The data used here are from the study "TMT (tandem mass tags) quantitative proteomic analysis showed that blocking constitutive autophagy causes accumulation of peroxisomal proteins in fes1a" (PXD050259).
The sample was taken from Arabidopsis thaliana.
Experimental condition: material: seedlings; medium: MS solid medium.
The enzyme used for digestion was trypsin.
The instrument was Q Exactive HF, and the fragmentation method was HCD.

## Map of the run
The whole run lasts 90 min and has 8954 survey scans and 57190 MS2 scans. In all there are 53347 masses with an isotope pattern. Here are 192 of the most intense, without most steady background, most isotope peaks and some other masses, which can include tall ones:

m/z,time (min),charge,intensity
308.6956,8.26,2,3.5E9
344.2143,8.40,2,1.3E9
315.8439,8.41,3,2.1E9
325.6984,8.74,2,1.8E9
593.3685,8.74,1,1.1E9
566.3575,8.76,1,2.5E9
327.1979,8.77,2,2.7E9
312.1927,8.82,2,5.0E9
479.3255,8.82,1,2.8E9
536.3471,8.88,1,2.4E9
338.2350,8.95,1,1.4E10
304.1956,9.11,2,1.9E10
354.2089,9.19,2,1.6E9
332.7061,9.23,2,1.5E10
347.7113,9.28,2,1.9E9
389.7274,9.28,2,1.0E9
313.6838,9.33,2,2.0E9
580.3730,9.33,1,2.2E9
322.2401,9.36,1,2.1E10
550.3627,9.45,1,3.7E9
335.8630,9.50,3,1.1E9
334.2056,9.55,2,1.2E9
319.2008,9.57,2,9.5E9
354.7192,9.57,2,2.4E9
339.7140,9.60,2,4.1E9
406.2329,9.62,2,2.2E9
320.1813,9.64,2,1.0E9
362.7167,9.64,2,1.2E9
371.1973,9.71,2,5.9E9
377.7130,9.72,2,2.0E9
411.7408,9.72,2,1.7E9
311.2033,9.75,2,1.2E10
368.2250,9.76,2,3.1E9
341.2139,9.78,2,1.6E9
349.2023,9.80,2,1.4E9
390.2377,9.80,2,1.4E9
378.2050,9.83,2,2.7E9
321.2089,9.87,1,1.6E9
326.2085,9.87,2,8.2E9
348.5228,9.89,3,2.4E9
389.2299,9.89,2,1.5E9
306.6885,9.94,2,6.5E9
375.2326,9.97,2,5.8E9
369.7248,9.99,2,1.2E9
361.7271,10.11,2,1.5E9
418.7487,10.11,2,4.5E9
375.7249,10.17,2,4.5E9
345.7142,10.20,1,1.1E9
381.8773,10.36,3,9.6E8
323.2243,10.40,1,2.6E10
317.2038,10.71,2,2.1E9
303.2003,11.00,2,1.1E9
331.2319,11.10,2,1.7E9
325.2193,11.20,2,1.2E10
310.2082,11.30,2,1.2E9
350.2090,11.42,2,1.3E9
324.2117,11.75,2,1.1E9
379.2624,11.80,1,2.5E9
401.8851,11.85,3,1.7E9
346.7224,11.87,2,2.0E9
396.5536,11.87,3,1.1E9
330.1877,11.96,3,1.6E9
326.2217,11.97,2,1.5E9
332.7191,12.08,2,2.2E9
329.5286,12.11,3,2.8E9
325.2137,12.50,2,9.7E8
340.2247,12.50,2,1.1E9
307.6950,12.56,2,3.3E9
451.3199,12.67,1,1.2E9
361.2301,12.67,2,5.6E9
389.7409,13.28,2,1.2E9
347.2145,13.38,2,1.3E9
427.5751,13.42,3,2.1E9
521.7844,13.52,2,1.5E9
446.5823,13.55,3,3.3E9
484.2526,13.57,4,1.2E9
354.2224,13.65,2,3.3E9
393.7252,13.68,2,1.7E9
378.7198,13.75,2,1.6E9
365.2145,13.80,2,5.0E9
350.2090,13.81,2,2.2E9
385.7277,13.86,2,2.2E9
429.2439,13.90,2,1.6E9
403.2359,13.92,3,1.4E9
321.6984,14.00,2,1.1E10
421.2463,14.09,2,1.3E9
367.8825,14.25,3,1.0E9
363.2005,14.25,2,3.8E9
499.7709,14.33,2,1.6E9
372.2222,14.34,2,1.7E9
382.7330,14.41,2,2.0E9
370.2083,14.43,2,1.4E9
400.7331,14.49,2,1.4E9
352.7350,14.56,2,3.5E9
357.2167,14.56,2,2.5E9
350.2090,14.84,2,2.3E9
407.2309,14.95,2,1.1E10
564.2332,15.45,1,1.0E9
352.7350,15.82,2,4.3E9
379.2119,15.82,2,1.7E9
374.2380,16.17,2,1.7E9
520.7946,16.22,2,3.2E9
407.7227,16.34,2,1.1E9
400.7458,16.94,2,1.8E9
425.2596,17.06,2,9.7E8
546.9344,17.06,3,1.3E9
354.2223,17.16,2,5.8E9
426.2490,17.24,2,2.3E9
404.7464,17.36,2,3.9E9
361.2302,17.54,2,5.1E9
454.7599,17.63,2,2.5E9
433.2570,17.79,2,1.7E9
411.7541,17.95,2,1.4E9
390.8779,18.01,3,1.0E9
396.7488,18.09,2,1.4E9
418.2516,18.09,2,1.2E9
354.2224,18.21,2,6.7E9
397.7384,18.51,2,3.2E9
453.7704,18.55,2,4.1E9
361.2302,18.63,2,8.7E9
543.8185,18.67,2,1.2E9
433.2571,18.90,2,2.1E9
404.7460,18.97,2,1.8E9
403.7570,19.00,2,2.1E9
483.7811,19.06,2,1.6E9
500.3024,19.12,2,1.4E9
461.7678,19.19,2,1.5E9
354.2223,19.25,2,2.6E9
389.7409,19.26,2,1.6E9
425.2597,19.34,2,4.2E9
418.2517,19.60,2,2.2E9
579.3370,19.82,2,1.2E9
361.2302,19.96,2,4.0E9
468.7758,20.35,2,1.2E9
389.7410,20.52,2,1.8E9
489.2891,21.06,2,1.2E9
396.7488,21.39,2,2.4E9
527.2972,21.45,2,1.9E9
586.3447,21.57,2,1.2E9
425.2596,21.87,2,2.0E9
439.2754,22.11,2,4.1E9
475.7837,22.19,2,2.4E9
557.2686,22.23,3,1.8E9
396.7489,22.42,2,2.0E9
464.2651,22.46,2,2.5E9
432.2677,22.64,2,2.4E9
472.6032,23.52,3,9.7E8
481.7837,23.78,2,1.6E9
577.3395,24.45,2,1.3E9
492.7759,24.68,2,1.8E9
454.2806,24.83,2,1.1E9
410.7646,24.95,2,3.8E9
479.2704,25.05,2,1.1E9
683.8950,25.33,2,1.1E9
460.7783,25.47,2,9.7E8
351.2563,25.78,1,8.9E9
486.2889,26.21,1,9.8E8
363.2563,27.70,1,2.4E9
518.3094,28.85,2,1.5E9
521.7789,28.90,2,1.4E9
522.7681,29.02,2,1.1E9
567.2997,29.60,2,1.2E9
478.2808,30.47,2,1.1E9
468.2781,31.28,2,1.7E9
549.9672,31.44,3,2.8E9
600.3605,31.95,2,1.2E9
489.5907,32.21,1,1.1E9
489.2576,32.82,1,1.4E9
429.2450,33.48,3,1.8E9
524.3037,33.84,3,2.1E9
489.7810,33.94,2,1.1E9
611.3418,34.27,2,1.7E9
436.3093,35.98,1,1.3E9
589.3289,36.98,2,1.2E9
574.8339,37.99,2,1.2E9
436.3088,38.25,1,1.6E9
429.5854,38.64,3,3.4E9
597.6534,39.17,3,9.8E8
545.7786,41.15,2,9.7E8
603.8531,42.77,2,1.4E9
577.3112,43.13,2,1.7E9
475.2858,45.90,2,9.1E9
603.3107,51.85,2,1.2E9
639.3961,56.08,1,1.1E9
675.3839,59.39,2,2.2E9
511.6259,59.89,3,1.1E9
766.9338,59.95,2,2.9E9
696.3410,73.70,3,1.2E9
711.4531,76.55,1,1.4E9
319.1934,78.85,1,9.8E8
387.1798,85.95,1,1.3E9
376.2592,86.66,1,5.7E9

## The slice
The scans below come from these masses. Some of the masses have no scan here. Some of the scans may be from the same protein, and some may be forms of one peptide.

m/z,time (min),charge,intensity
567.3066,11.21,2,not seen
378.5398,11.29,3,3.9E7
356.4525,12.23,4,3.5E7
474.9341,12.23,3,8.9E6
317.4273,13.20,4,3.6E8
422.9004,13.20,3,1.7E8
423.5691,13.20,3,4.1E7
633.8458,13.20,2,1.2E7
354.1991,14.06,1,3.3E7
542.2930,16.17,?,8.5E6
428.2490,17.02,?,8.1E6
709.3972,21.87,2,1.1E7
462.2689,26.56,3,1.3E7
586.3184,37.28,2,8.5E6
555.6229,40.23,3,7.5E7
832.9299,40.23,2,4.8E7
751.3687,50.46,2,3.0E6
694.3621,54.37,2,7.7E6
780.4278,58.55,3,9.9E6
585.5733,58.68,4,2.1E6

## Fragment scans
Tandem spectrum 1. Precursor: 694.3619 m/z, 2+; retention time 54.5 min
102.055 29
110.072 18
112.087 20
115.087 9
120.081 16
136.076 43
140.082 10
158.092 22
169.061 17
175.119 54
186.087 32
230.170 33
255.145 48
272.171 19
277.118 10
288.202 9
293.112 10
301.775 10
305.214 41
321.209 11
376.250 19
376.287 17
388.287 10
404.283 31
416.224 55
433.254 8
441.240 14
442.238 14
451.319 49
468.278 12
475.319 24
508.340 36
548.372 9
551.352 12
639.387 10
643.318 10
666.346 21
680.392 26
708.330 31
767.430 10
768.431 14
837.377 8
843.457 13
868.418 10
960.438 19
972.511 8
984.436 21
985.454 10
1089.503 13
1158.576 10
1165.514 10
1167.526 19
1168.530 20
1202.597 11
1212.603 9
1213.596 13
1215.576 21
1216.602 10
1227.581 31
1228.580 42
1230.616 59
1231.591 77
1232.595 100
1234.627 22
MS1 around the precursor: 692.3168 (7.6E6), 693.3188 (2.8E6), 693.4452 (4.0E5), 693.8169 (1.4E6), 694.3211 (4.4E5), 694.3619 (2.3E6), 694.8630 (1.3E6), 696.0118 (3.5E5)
What each peak is: 175.119: y1+ +R, 272.171: y2+ +P, 416.224: y4+ +GS, 708.330: y6+ +YE, 837.377: y7+ +E, 984.436: y8+ +F, 404.283: b1+ +(tmtpro)-V, 551.352: b2+ +F, 680.392: b3+ +E, 843.457: b4+ +Y, 972.511: b5+ +E, 1213.596: b8+ +GSP, 158.092: y1-NH3+, 255.145: y2-NH3+, 376.287: a1+, 102.055: imm(E), 112.087: imm(R-NH3), 120.081: imm(F), 136.076: imm(Y), 305.214: whole tag
Peptide call: (tmtpro)-VFEYEGSPR
Reliability: 99%

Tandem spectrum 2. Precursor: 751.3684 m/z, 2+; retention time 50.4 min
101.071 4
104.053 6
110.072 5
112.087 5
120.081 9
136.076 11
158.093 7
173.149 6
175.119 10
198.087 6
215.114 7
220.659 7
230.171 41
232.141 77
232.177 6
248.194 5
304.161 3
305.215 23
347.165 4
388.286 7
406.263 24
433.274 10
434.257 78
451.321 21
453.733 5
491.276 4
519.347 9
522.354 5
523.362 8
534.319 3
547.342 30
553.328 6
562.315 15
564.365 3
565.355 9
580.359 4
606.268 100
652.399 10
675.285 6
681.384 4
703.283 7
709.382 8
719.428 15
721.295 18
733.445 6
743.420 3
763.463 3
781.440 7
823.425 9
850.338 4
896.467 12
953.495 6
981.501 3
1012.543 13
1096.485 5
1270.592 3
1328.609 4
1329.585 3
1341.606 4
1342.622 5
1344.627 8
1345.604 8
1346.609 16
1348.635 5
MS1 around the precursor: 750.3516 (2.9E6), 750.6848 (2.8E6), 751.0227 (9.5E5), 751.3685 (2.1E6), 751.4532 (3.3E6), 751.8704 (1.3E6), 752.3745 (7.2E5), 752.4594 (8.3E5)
What each peak is: 175.119: y1+ +R, 232.141: y2+ +G, 347.165: y3+ +D, 606.268: y6+ +GMA, 721.295: y7+ +N(deam), 850.338: y8+ +E, 1096.485: y10+ +FV, 406.263: b1+ +(tmtpro)-T, 553.328: b2+ +F, 652.399: b3+ +V, 781.440: b4+ +E, 896.467: b5+ +N(deam), 953.495: b6+ +G, 1270.592: b9+ +MAD, 158.093: y1-NH3+, 215.114: y2-NH3+, 703.283: y7-H2O+, 104.053: imm(M), 112.087: imm(R-NH3), 120.081: imm(F), 305.215: whole tag
Peptide call: (tmtpro)-TFVEN(deam)GMADGR
Reliability: 99%

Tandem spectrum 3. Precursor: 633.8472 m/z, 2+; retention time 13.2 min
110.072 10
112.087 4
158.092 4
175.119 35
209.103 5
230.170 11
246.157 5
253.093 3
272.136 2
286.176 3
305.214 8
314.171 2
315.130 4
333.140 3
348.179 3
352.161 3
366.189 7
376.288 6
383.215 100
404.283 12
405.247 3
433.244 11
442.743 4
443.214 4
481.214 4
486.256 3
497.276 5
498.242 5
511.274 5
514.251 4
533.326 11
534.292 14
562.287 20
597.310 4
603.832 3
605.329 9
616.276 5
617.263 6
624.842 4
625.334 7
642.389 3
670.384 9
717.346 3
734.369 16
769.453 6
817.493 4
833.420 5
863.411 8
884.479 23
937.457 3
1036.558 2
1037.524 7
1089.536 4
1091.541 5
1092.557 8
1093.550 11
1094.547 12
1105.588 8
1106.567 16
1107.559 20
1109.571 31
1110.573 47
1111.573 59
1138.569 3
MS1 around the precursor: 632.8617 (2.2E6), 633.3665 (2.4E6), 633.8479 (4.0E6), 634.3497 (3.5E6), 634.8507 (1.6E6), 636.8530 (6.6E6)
What each peak is: 175.119: y1+ +R, 246.157: y2+ +A, 383.215: y3+ +H, 498.242: y4+ +D, 597.310: y5+ +V, 734.369: y6+ +H, 863.411: y7+ +E, 404.283: b1+ +(tmtpro)-V, 533.326: b2+ +E, 670.384: b3+ +H, 769.453: b4+ +V, 884.479: b5+ +D, 442.743: b5++, 511.274: b6++ +H, 158.092: y1-NH3+, 366.189: y3-NH3+, 481.214: y4-NH3+, 717.346: y6-NH3+, 376.288: a1+, 642.389: a3+, 624.842: prec-H2O++, 625.334: prec-NH3++, 209.103: internal HA, 253.093: internal DH, 352.161: internal HVD, 110.072: imm(H), 112.087: imm(R-NH3), 305.214: whole tag
Peptide call: (tmtpro)-VEHVDHAR
Reliability: 99%

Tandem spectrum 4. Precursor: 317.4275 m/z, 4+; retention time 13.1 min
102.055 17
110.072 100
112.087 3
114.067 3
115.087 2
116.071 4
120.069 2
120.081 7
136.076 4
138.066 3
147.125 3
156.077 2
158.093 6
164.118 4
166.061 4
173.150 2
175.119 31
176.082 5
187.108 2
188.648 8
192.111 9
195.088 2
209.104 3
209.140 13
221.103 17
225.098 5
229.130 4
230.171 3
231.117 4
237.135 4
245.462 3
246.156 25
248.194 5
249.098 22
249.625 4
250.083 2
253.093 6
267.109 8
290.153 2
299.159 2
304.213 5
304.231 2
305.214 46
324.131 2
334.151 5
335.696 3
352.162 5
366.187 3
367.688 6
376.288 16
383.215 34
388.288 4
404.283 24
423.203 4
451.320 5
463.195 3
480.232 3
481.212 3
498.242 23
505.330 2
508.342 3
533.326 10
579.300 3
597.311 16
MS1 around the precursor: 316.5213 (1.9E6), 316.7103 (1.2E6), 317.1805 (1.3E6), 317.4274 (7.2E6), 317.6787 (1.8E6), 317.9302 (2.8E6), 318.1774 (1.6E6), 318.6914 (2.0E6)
The same neutral mass as scan 3, in a different charge state and at about the same time. The peaks in common include that scan's b1+, b2+, y1+, y2+, y3+, y4+ and y5+.
What each peak is: 175.119: y1+ +R, 246.156: y2+ +A, 383.215: y3+ +H, 192.111: y3++, 498.242: y4+ +D, 249.625: y4++, 597.311: y5+ +V, 299.159: y5++, 367.688: y6++ +H, 245.462: y6+++, 404.283: b1+ +(tmtpro)-V, 533.326: b2+ +E, 335.696: b3++ +H, 158.093: y1-NH3+, 229.130: y2-NH3+, 366.187: y3-NH3+, 480.232: y4-H2O+, 481.212: y4-NH3+, 579.300: y5-H2O+, 290.153: y5-H2O++, 423.203: y7-H2O++, 376.288: a1+, 505.330: a2+, 209.104: internal HA, 209.140: internal HV-CO, 225.098: internal DH-CO, 237.135: internal HV, 249.098: internal EH-H2O, 253.093: internal DH, 267.109: internal EH, 324.131: internal DHA, 352.162: internal HVD, 102.055: imm(E), 110.072: imm(H), 112.087: imm(R-NH3), 305.214: whole tag
Peptide call: (tmtpro)-VEHVDHAR
Reliability: 99%

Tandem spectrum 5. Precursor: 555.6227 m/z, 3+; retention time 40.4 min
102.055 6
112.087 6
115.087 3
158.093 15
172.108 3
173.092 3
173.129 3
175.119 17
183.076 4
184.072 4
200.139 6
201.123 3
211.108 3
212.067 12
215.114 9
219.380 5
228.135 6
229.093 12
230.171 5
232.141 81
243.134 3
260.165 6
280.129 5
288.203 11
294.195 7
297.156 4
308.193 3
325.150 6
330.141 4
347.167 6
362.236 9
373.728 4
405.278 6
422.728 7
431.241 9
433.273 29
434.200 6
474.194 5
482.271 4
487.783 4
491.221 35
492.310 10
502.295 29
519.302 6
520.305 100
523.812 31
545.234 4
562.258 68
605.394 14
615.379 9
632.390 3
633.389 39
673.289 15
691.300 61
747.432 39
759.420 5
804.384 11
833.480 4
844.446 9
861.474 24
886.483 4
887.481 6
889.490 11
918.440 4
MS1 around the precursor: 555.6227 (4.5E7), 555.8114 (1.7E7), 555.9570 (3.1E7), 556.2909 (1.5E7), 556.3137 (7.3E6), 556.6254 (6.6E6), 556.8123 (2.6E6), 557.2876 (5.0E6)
What each peak is: 175.119: y1+ +R, 232.141: y2+ +G, 347.167: y3+ +D, 434.200: y4+ +S, 491.221: y5+ +G, 562.258: y6+ +A, 691.300: y7+ +E, 804.384: y8+ +L, 362.236: b1+ +(tmtpro)-G, 433.273: b2+ +A, 520.305: b3+ +S, 633.389: b4+ +I, 747.432: b5+ +N, 861.474: b6+ +N, 158.093: y1-NH3+, 215.114: y2-NH3+, 330.141: y3-NH3+, 474.194: y5-NH3+, 545.234: y6-NH3+, 673.289: y7-H2O+, 502.295: b3-H2O+, 615.379: b4-H2O+, 844.446: b6-NH3+, 405.278: a2+, 492.310: a3+, 605.394: a4+, 833.480: a6+, 173.129: internal SI-CO, 200.139: internal IN-CO, 201.123: internal SI, 228.135: internal IN, 229.093: internal NN, 243.134: internal LE, 102.055: imm(E), 112.087: imm(R-NH3)
Peptide call: (tmtpro)-GASINNLEAGSDGR
Reliability: 99%

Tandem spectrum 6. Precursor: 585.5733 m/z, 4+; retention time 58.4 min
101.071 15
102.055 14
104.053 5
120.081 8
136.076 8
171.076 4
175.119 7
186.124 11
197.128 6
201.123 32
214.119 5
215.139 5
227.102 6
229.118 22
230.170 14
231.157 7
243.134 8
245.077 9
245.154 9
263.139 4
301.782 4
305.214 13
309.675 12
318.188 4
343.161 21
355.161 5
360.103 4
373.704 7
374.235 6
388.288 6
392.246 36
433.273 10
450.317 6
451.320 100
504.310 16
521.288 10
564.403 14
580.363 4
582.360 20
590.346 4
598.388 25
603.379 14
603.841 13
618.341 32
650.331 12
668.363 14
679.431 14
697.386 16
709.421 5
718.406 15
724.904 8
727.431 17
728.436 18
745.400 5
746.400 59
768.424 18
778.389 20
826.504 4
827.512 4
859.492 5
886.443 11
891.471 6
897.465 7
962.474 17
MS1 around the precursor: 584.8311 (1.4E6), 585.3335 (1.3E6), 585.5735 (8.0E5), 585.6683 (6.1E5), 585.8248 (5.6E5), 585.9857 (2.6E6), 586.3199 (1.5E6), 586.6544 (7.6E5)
What each peak is: 451.320: y1+ +K(tmtpro), 603.841: y8++, 668.363: y9++ +E, 724.904: y10++ +L, 392.246: b1+ +(tmtpro)-S, 521.288: b2+ +E, 650.331: b3+ +E, 778.389: b4+ +Q, 891.471: b5+ +L, 101.071: imm(Q), 102.055: imm(E), 305.214: whole tag
Peptide call: (tmtpro)-SEEQLLEGGDRELQK(tmtpro)
Reliability: 95%
Further peaks fit a co-eluting peptide: (tmtpro)-SPEQIEADMK(tmtpro)/3 at m/z 585.99, with 582.360: y2+, 618.341: b3+, 697.386: y3+, 746.400: b4+, 768.424: y4+, 897.465: y5+

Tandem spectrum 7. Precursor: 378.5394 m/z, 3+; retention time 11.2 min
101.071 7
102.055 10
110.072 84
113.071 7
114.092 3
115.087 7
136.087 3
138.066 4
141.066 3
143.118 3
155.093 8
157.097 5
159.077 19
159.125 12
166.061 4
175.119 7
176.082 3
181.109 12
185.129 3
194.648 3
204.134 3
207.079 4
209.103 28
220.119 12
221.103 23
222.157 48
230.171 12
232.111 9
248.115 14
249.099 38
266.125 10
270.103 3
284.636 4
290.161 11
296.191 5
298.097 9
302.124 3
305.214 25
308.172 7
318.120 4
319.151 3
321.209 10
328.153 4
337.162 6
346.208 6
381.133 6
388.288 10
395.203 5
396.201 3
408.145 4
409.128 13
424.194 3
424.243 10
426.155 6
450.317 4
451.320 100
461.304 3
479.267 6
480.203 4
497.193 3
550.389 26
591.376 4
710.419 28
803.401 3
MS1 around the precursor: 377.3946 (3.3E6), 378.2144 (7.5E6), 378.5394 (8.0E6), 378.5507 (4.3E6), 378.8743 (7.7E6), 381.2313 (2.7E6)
What each peak is: 451.320: y1+ +K(tmtpro), 550.389: y2+ +V, 710.419: y3+ +C(cam), 424.243: y4++ +H, 159.077: b2+ +SA, 424.194: b4+ +QH, 141.066: b2-H2O+, 396.201: a4+, 337.162: internal AQH, 426.155: internal QHC(cam), 497.193: internal AQHC(cam), 101.071: imm(Q), 110.072: imm(H), 305.214: whole tag
Peptide call: SAQHC(cam)VK(tmtpro)
Reliability: 99%

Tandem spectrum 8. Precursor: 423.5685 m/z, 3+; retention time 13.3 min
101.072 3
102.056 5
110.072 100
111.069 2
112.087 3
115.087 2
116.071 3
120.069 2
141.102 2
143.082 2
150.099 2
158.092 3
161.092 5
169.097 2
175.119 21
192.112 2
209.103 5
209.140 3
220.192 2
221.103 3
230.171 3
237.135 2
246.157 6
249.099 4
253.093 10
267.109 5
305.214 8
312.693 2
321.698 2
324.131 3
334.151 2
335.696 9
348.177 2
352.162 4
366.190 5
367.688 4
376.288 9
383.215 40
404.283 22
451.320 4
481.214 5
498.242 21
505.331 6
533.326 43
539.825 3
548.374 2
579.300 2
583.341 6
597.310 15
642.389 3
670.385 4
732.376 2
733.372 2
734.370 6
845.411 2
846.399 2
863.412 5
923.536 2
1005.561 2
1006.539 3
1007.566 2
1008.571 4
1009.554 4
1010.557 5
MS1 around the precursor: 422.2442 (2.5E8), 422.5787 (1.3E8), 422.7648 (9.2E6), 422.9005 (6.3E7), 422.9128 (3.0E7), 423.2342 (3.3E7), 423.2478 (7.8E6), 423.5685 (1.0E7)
What each peak is: 175.119: y1+ +R, 246.157: y2+ +A, 383.215: y3+ +H, 192.112: y3++, 498.242: y4+ +D, 597.310: y5+ +V, 734.370: y6+ +H, 367.688: y6++, 863.412: y7+ +E, 404.283: b1+ +(tmtpro)-V, 533.326: b2+ +E, 670.385: b3+ +H, 335.696: b3++, 158.092: y1-NH3+, 366.190: y3-NH3+, 481.214: y4-NH3+, 579.300: y5-H2O+, 376.288: a1+, 505.331: a2+, 642.389: a3+, 209.103: internal HA, 209.140: internal HV-CO, 237.135: internal HV, 249.099: internal EH-H2O, 253.093: internal DH, 267.109: internal EH, 324.131: internal DHA, 352.162: internal HVD, 102.056: imm(E), 110.072: imm(H), 112.087: imm(R-NH3), 305.214: whole tag
Peptide call: (tmtpro)-VEHVDHAR at M+2
Reliability: 99%

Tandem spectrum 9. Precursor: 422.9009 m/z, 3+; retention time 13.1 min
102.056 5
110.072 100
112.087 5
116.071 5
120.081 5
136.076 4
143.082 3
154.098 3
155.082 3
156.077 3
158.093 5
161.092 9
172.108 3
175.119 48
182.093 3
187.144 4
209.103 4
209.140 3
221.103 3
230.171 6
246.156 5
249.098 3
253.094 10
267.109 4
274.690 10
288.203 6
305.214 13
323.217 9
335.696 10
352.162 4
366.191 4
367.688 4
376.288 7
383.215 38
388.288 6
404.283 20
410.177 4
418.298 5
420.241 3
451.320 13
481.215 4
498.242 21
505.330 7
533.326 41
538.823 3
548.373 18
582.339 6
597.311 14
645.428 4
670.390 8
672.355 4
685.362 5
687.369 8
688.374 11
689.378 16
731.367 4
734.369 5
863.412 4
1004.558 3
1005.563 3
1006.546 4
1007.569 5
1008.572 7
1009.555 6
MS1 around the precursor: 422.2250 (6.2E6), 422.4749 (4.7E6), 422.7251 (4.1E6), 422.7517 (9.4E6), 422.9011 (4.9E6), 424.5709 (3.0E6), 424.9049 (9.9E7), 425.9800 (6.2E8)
Same neutral mass as scan 4, at another charge and at about the same time. The peaks in common include that scan's b2+, b3++, y1+, y2+, y3+, y4+, y5+ and y6++.
What each peak is: 175.119: y1+ +R, 246.156: y2+ +A, 383.215: y3+ +H, 498.242: y4+ +D, 597.311: y5+ +V, 734.369: y6+ +H, 367.688: y6++, 863.412: y7+ +E, 404.283: b1+ +(tmtpro)-V, 533.326: b2+ +E, 670.390: b3+ +H, 335.696: b3++, 158.093: y1-NH3+, 366.191: y3-NH3+, 481.215: y4-NH3+, 376.288: a1+, 505.330: a2+, 209.103: internal HA, 249.098: internal EH-H2O, 253.094: internal DH, 267.109: internal EH, 352.162: internal HVD, 102.056: imm(E), 110.072: imm(H), 112.087: imm(R-NH3), 305.214: whole tag
Peptide call: (tmtpro)-VEHVDHAR
Reliability: 99%

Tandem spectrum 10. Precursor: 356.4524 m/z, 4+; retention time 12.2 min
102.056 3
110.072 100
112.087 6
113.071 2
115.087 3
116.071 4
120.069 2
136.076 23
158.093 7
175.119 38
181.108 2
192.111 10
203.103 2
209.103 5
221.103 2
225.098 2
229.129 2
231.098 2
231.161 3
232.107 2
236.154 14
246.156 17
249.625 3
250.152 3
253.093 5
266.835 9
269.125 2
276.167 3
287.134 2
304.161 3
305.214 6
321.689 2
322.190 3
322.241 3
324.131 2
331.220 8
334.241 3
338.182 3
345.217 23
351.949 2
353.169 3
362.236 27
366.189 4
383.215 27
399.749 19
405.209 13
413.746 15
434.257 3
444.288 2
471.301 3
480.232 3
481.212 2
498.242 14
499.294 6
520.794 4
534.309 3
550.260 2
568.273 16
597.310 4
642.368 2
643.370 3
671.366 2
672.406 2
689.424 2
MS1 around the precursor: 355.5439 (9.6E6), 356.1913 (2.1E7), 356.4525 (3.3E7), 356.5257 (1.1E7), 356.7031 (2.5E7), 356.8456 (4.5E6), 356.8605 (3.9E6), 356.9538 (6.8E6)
Relative to scan 4, the neutral mass is about 156.10 Da heavier. Shared peaks include scan 4's y1+, y2+, y3+, y3++, y4+, y4++ and y5+. Moved by the same mass, divided by the ion's charge: that scan's b2+ to 689.424 (b3+ here), b3++ to 413.746 (b4++ here).
What each peak is: 175.119: y1+ +R, 246.156: y2+ +A, 383.215: y3+ +H, 192.111: y3++, 498.242: y4+ +D, 249.625: y4++, 597.310: y5+ +V, 231.161: b1++ +(tmtpro)-R, 689.424: b3+ +VE, 345.217: b3++, 413.746: b4++ +H, 276.167: b4+++, 520.794: b6++ +VD, 158.093: y1-NH3+, 229.129: y2-NH3+, 366.189: y3-NH3+, 480.232: y4-H2O+, 481.212: y4-NH3+, 672.406: b3-NH3+, 351.949: prec-H2O++++, 181.108: internal HA-CO, 209.103: internal HA, 225.098: internal DH-CO, 253.093: internal DH, 324.131: internal DHA, 102.056: imm(E), 110.072: imm(H), 112.087: imm(R-NH3), 305.214: whole tag
Peptide call: (tmtpro)-RVEHVDHAR
Reliability: 99%

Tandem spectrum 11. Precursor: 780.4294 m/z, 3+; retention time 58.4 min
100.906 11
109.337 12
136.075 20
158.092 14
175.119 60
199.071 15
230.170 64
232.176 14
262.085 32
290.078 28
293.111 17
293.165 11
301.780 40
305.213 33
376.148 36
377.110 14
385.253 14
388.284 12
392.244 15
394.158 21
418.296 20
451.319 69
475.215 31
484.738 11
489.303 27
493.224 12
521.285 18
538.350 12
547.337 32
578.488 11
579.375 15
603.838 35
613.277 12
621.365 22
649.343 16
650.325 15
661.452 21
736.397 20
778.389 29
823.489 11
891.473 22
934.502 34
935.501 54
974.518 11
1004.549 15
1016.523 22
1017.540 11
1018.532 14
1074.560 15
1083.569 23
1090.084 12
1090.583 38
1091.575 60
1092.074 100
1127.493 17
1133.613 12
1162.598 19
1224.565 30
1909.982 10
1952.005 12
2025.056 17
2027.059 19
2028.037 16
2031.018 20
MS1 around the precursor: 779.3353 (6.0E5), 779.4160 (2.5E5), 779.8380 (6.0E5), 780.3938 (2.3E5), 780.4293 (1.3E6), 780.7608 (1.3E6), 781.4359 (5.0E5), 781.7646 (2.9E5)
Same neutral mass as scan 6, in a different charge state and at about the same time. Recurring here: that scan's b1+, b2+, b3+, b4+, b5+, y1+ and y8++.
What each peak is: 451.319: y1+ +K(tmtpro), 579.375: y2+ +Q, 489.303: y5++ +REL, 603.838: y8++ +GGD, 974.518: y14++, 392.244: b1+ +(tmtpro)-S, 521.285: b2+ +E, 650.325: b3+ +E, 778.389: b4+ +Q, 891.473: b5+ +L, 1004.549: b6+ +L, 1133.613: b7+ +E, 305.213: whole tag
Peptide call: (tmtpro)-SEEQLLEGGDRELQK(tmtpro)
Reliability: 99%

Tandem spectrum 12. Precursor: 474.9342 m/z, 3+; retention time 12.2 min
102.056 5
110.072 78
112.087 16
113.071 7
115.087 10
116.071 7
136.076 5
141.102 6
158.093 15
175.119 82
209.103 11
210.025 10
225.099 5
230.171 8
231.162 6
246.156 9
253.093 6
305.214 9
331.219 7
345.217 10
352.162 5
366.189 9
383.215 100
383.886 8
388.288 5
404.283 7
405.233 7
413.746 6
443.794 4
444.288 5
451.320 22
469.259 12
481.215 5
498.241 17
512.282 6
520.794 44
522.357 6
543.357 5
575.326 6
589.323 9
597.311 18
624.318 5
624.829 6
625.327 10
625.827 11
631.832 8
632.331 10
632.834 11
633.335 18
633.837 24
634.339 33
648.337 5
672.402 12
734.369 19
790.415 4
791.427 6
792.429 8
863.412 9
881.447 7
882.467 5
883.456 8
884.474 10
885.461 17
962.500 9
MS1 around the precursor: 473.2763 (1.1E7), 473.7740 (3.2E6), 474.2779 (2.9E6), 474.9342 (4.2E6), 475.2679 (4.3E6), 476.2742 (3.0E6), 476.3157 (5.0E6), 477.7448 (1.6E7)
Same neutral mass as scan 10, in a different charge state and at about the same time. Shared peaks include scan 10's b3++, b4++, b6++, y1+, y2+, y3+, y4+ and y5+.
What each peak is: 175.119: y1+ +R, 246.156: y2+ +A, 383.215: y3+ +H, 498.241: y4+ +D, 597.311: y5+ +V, 734.369: y6+ +H, 863.412: y7+ +E, 231.162: b1++ +(tmtpro)-R, 345.217: b3++ +VE, 413.746: b4++ +H, 520.794: b6++ +VD, 589.323: b7++ +H, 158.093: y1-NH3+, 366.189: y3-NH3+, 481.215: y4-NH3+, 543.357: b2-NH3+, 672.402: b3-NH3+, 405.233: b4-NH3++, 512.282: b6-NH3++, 469.259: prec-NH3+++, 209.103: internal HA, 225.099: internal DH-CO, 253.093: internal DH, 352.162: internal HVD, 102.056: imm(E), 110.072: imm(H), 112.087: imm(R-NH3), 305.214: whole tag
Peptide call: (tmtpro)-RVEHVDHAR
Reliability: 99%

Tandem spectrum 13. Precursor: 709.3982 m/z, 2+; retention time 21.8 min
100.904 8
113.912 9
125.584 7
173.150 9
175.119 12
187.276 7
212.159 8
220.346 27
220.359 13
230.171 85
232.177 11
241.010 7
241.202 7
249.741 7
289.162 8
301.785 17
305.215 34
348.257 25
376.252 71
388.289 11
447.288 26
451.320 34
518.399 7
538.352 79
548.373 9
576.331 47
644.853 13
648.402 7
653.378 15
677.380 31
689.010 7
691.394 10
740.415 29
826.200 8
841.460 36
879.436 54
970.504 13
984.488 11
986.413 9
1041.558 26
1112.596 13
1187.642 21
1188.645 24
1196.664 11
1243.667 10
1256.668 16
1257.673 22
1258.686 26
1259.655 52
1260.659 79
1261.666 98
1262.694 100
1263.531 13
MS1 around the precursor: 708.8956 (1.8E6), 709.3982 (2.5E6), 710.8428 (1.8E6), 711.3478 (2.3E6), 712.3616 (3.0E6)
What each peak is: 451.320: y1+ +K(tmtpro), 538.352: y2+ +S, 653.378: y3+ +D, 740.415: y4+ +S, 841.460: y5+ +T, 970.504: y6+ +E, 376.252: b1+ +(tmtpro)-A, 447.288: b2+ +A, 576.331: b3+ +E, 677.380: b4+ +T, 879.436: b6+ +SD, 348.257: a1+, 305.215: whole tag
Peptide call: (tmtpro)-AAETSDSK(tmtpro) at M+1
Reliability: 99%

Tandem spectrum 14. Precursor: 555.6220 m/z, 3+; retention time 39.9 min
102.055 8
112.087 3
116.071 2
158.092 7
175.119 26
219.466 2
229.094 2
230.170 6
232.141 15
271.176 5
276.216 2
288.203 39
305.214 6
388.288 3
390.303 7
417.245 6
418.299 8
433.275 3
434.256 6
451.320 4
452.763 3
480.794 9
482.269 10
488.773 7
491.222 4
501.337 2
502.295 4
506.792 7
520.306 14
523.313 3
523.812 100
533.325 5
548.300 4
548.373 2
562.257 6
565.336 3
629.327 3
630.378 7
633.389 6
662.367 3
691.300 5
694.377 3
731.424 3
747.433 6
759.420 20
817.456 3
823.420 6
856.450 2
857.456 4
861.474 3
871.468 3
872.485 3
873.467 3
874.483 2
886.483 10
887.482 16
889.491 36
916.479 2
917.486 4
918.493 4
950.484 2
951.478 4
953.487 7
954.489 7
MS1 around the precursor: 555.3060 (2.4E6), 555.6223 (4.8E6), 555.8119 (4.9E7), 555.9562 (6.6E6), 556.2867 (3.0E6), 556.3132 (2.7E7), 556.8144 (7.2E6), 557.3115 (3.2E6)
Same precursor as scan 5. Recurring here: that scan's b4+, b5+, b6+, y1+, y2+, y5+, y6+ and y7+.
What each peak is: 175.119: y1+ +R, 232.141: y2+ +G, 491.222: y5+ +GSD, 562.257: y6+ +A, 691.300: y7+ +E, 433.275: b2+ +(tmtpro)-GA, 520.306: b3+ +S, 633.389: b4+ +I, 747.433: b5+ +N, 861.474: b6+ +N, 158.092: y1-NH3+, 502.295: b3-H2O+, 102.055: imm(E), 112.087: imm(R-NH3), 305.214: whole tag
Peptide call: (tmtpro)-GASINNLEAGSDGR
Reliability: 99%

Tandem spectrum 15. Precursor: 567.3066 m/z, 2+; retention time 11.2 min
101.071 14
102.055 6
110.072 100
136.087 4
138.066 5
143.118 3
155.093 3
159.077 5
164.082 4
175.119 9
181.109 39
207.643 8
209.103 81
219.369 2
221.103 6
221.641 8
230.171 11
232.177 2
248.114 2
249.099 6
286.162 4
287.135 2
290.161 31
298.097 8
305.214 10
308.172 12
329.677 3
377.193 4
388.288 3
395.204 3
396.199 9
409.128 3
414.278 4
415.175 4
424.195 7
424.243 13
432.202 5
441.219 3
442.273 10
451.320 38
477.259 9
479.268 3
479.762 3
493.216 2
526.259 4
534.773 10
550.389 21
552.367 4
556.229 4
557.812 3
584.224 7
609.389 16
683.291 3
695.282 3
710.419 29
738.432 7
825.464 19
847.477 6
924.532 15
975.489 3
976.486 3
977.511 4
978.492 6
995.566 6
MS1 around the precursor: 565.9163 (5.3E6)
The same neutral mass as scan 7, in a different charge state and at about the same time. Shared peaks include that scan's b2+, b4+, y1+, y2+, y3+ and y4++.
What each peak is: 451.320: y1+ +K(tmtpro), 550.389: y2+ +V, 710.419: y3+ +C(cam), 847.477: y4+ +H, 424.243: y4++, 159.077: b2+ +SA, 287.135: b3+ +Q, 424.195: b4+ +H, 584.224: b5+ +C(cam), 683.291: b6+ +V, 479.762: y5-NH3++, 396.199: a4+, 556.229: a5+, 101.071: imm(Q), 110.072: imm(H), 305.214: whole tag
Peptide call: SAQHC(cam)VK(tmtpro)
Reliability: 95%

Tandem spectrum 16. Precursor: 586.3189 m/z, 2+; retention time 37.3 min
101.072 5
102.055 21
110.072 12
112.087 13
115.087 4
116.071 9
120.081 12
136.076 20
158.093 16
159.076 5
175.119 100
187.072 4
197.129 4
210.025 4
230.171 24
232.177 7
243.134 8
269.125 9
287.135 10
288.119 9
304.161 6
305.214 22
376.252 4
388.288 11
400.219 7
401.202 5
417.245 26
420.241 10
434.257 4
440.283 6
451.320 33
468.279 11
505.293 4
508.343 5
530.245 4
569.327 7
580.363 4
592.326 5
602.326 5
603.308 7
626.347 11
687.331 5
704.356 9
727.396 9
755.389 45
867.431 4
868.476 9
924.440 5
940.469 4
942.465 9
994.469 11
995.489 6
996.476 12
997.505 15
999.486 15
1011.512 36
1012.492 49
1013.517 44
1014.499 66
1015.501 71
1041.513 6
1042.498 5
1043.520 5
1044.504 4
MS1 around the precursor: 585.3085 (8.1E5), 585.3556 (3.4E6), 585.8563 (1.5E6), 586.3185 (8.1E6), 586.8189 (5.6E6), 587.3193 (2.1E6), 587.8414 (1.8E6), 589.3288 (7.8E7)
What each peak is: 175.119: y1+ +R, 304.161: y2+ +E, 417.245: y3+ +L, 603.308: y5+ +GE, 704.356: y6+ +T, 468.279: b1+ +(tmtpro)-Y, 569.327: b2+ +T, 626.347: b3+ +G, 755.389: b4+ +E, 868.476: b5+ +L, 997.505: b6+ +E, 158.093: y1-NH3+, 287.135: y2-NH3+, 400.219: y3-NH3+, 687.331: y6-NH3+, 440.283: a1+, 727.396: a4+, 288.119: internal TGE, 401.202: internal TGEL, 102.055: imm(E), 112.087: imm(R-NH3), 136.076: imm(Y), 305.214: whole tag
Peptide call: (tmtpro)-YTGELER
Reliability: 99%

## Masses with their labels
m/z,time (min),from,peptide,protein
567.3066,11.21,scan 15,SAQHC(cam)VK(tmtpro),MDAR5
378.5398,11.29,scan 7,SAQHC(cam)VK(tmtpro),MDAR5
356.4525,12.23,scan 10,(tmtpro)-RVEHVDHAR,MDAR5 (or a close relative)
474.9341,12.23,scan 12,(tmtpro)-RVEHVDHAR,MDAR5 (or a close relative)
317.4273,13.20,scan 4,(tmtpro)-VEHVDHAR,MDAR5 (or a close relative)
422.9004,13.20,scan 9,(tmtpro)-VEHVDHAR,MDAR5 (or a close relative)
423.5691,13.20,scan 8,(tmtpro)-VEHVDHAR at M+2,MDAR5 (or a close relative)
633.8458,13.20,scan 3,(tmtpro)-VEHVDHAR,MDAR5 (or a close relative)
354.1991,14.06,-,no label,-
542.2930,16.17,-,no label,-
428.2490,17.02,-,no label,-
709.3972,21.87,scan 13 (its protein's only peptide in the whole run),(tmtpro)-AAETSDSK(tmtpro) at M+1,SPP (rests on one peptide)
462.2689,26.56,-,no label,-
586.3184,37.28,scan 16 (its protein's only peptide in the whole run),(tmtpro)-YTGELER,VIP1 (rests on one peptide)
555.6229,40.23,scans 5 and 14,(tmtpro)-GASINNLEAGSDGR,MDAR5
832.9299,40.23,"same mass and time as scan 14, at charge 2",(tmtpro)-GASINNLEAGSDGR,MDAR5
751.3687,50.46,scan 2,(tmtpro)-TFVEN(deam)GMADGR,MDAR5
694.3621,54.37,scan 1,(tmtpro)-VFEYEGSPR,MDAR5
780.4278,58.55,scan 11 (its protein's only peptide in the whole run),(tmtpro)-SEEQLLEGGDRELQK(tmtpro),SPP (rests on one peptide)
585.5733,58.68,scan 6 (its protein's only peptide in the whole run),(tmtpro)-SEEQLLEGGDRELQK(tmtpro),SPP (rests on one peptide)

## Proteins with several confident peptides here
- Scans 1, 2, 3, 4, 5, 7, 8, 9, 10, 12, 14 and 15: 6 peptides of Monodehydroascorbate reductase, chloroplastic/mitochondrial (MDAR5, P92947). These scans cover residues 78-88, 278-291, 365-373, 375-381 and 401-409 of its 493 residues. 2 of the peptides could also come from a close relative.
- Scans 6, 11 and 13: 2 peptides of Stromal processing peptidase, chloroplastic (SPP, Q9FIH8). These scans cover residues 796-803 and 1047-1061 of its 1265 residues.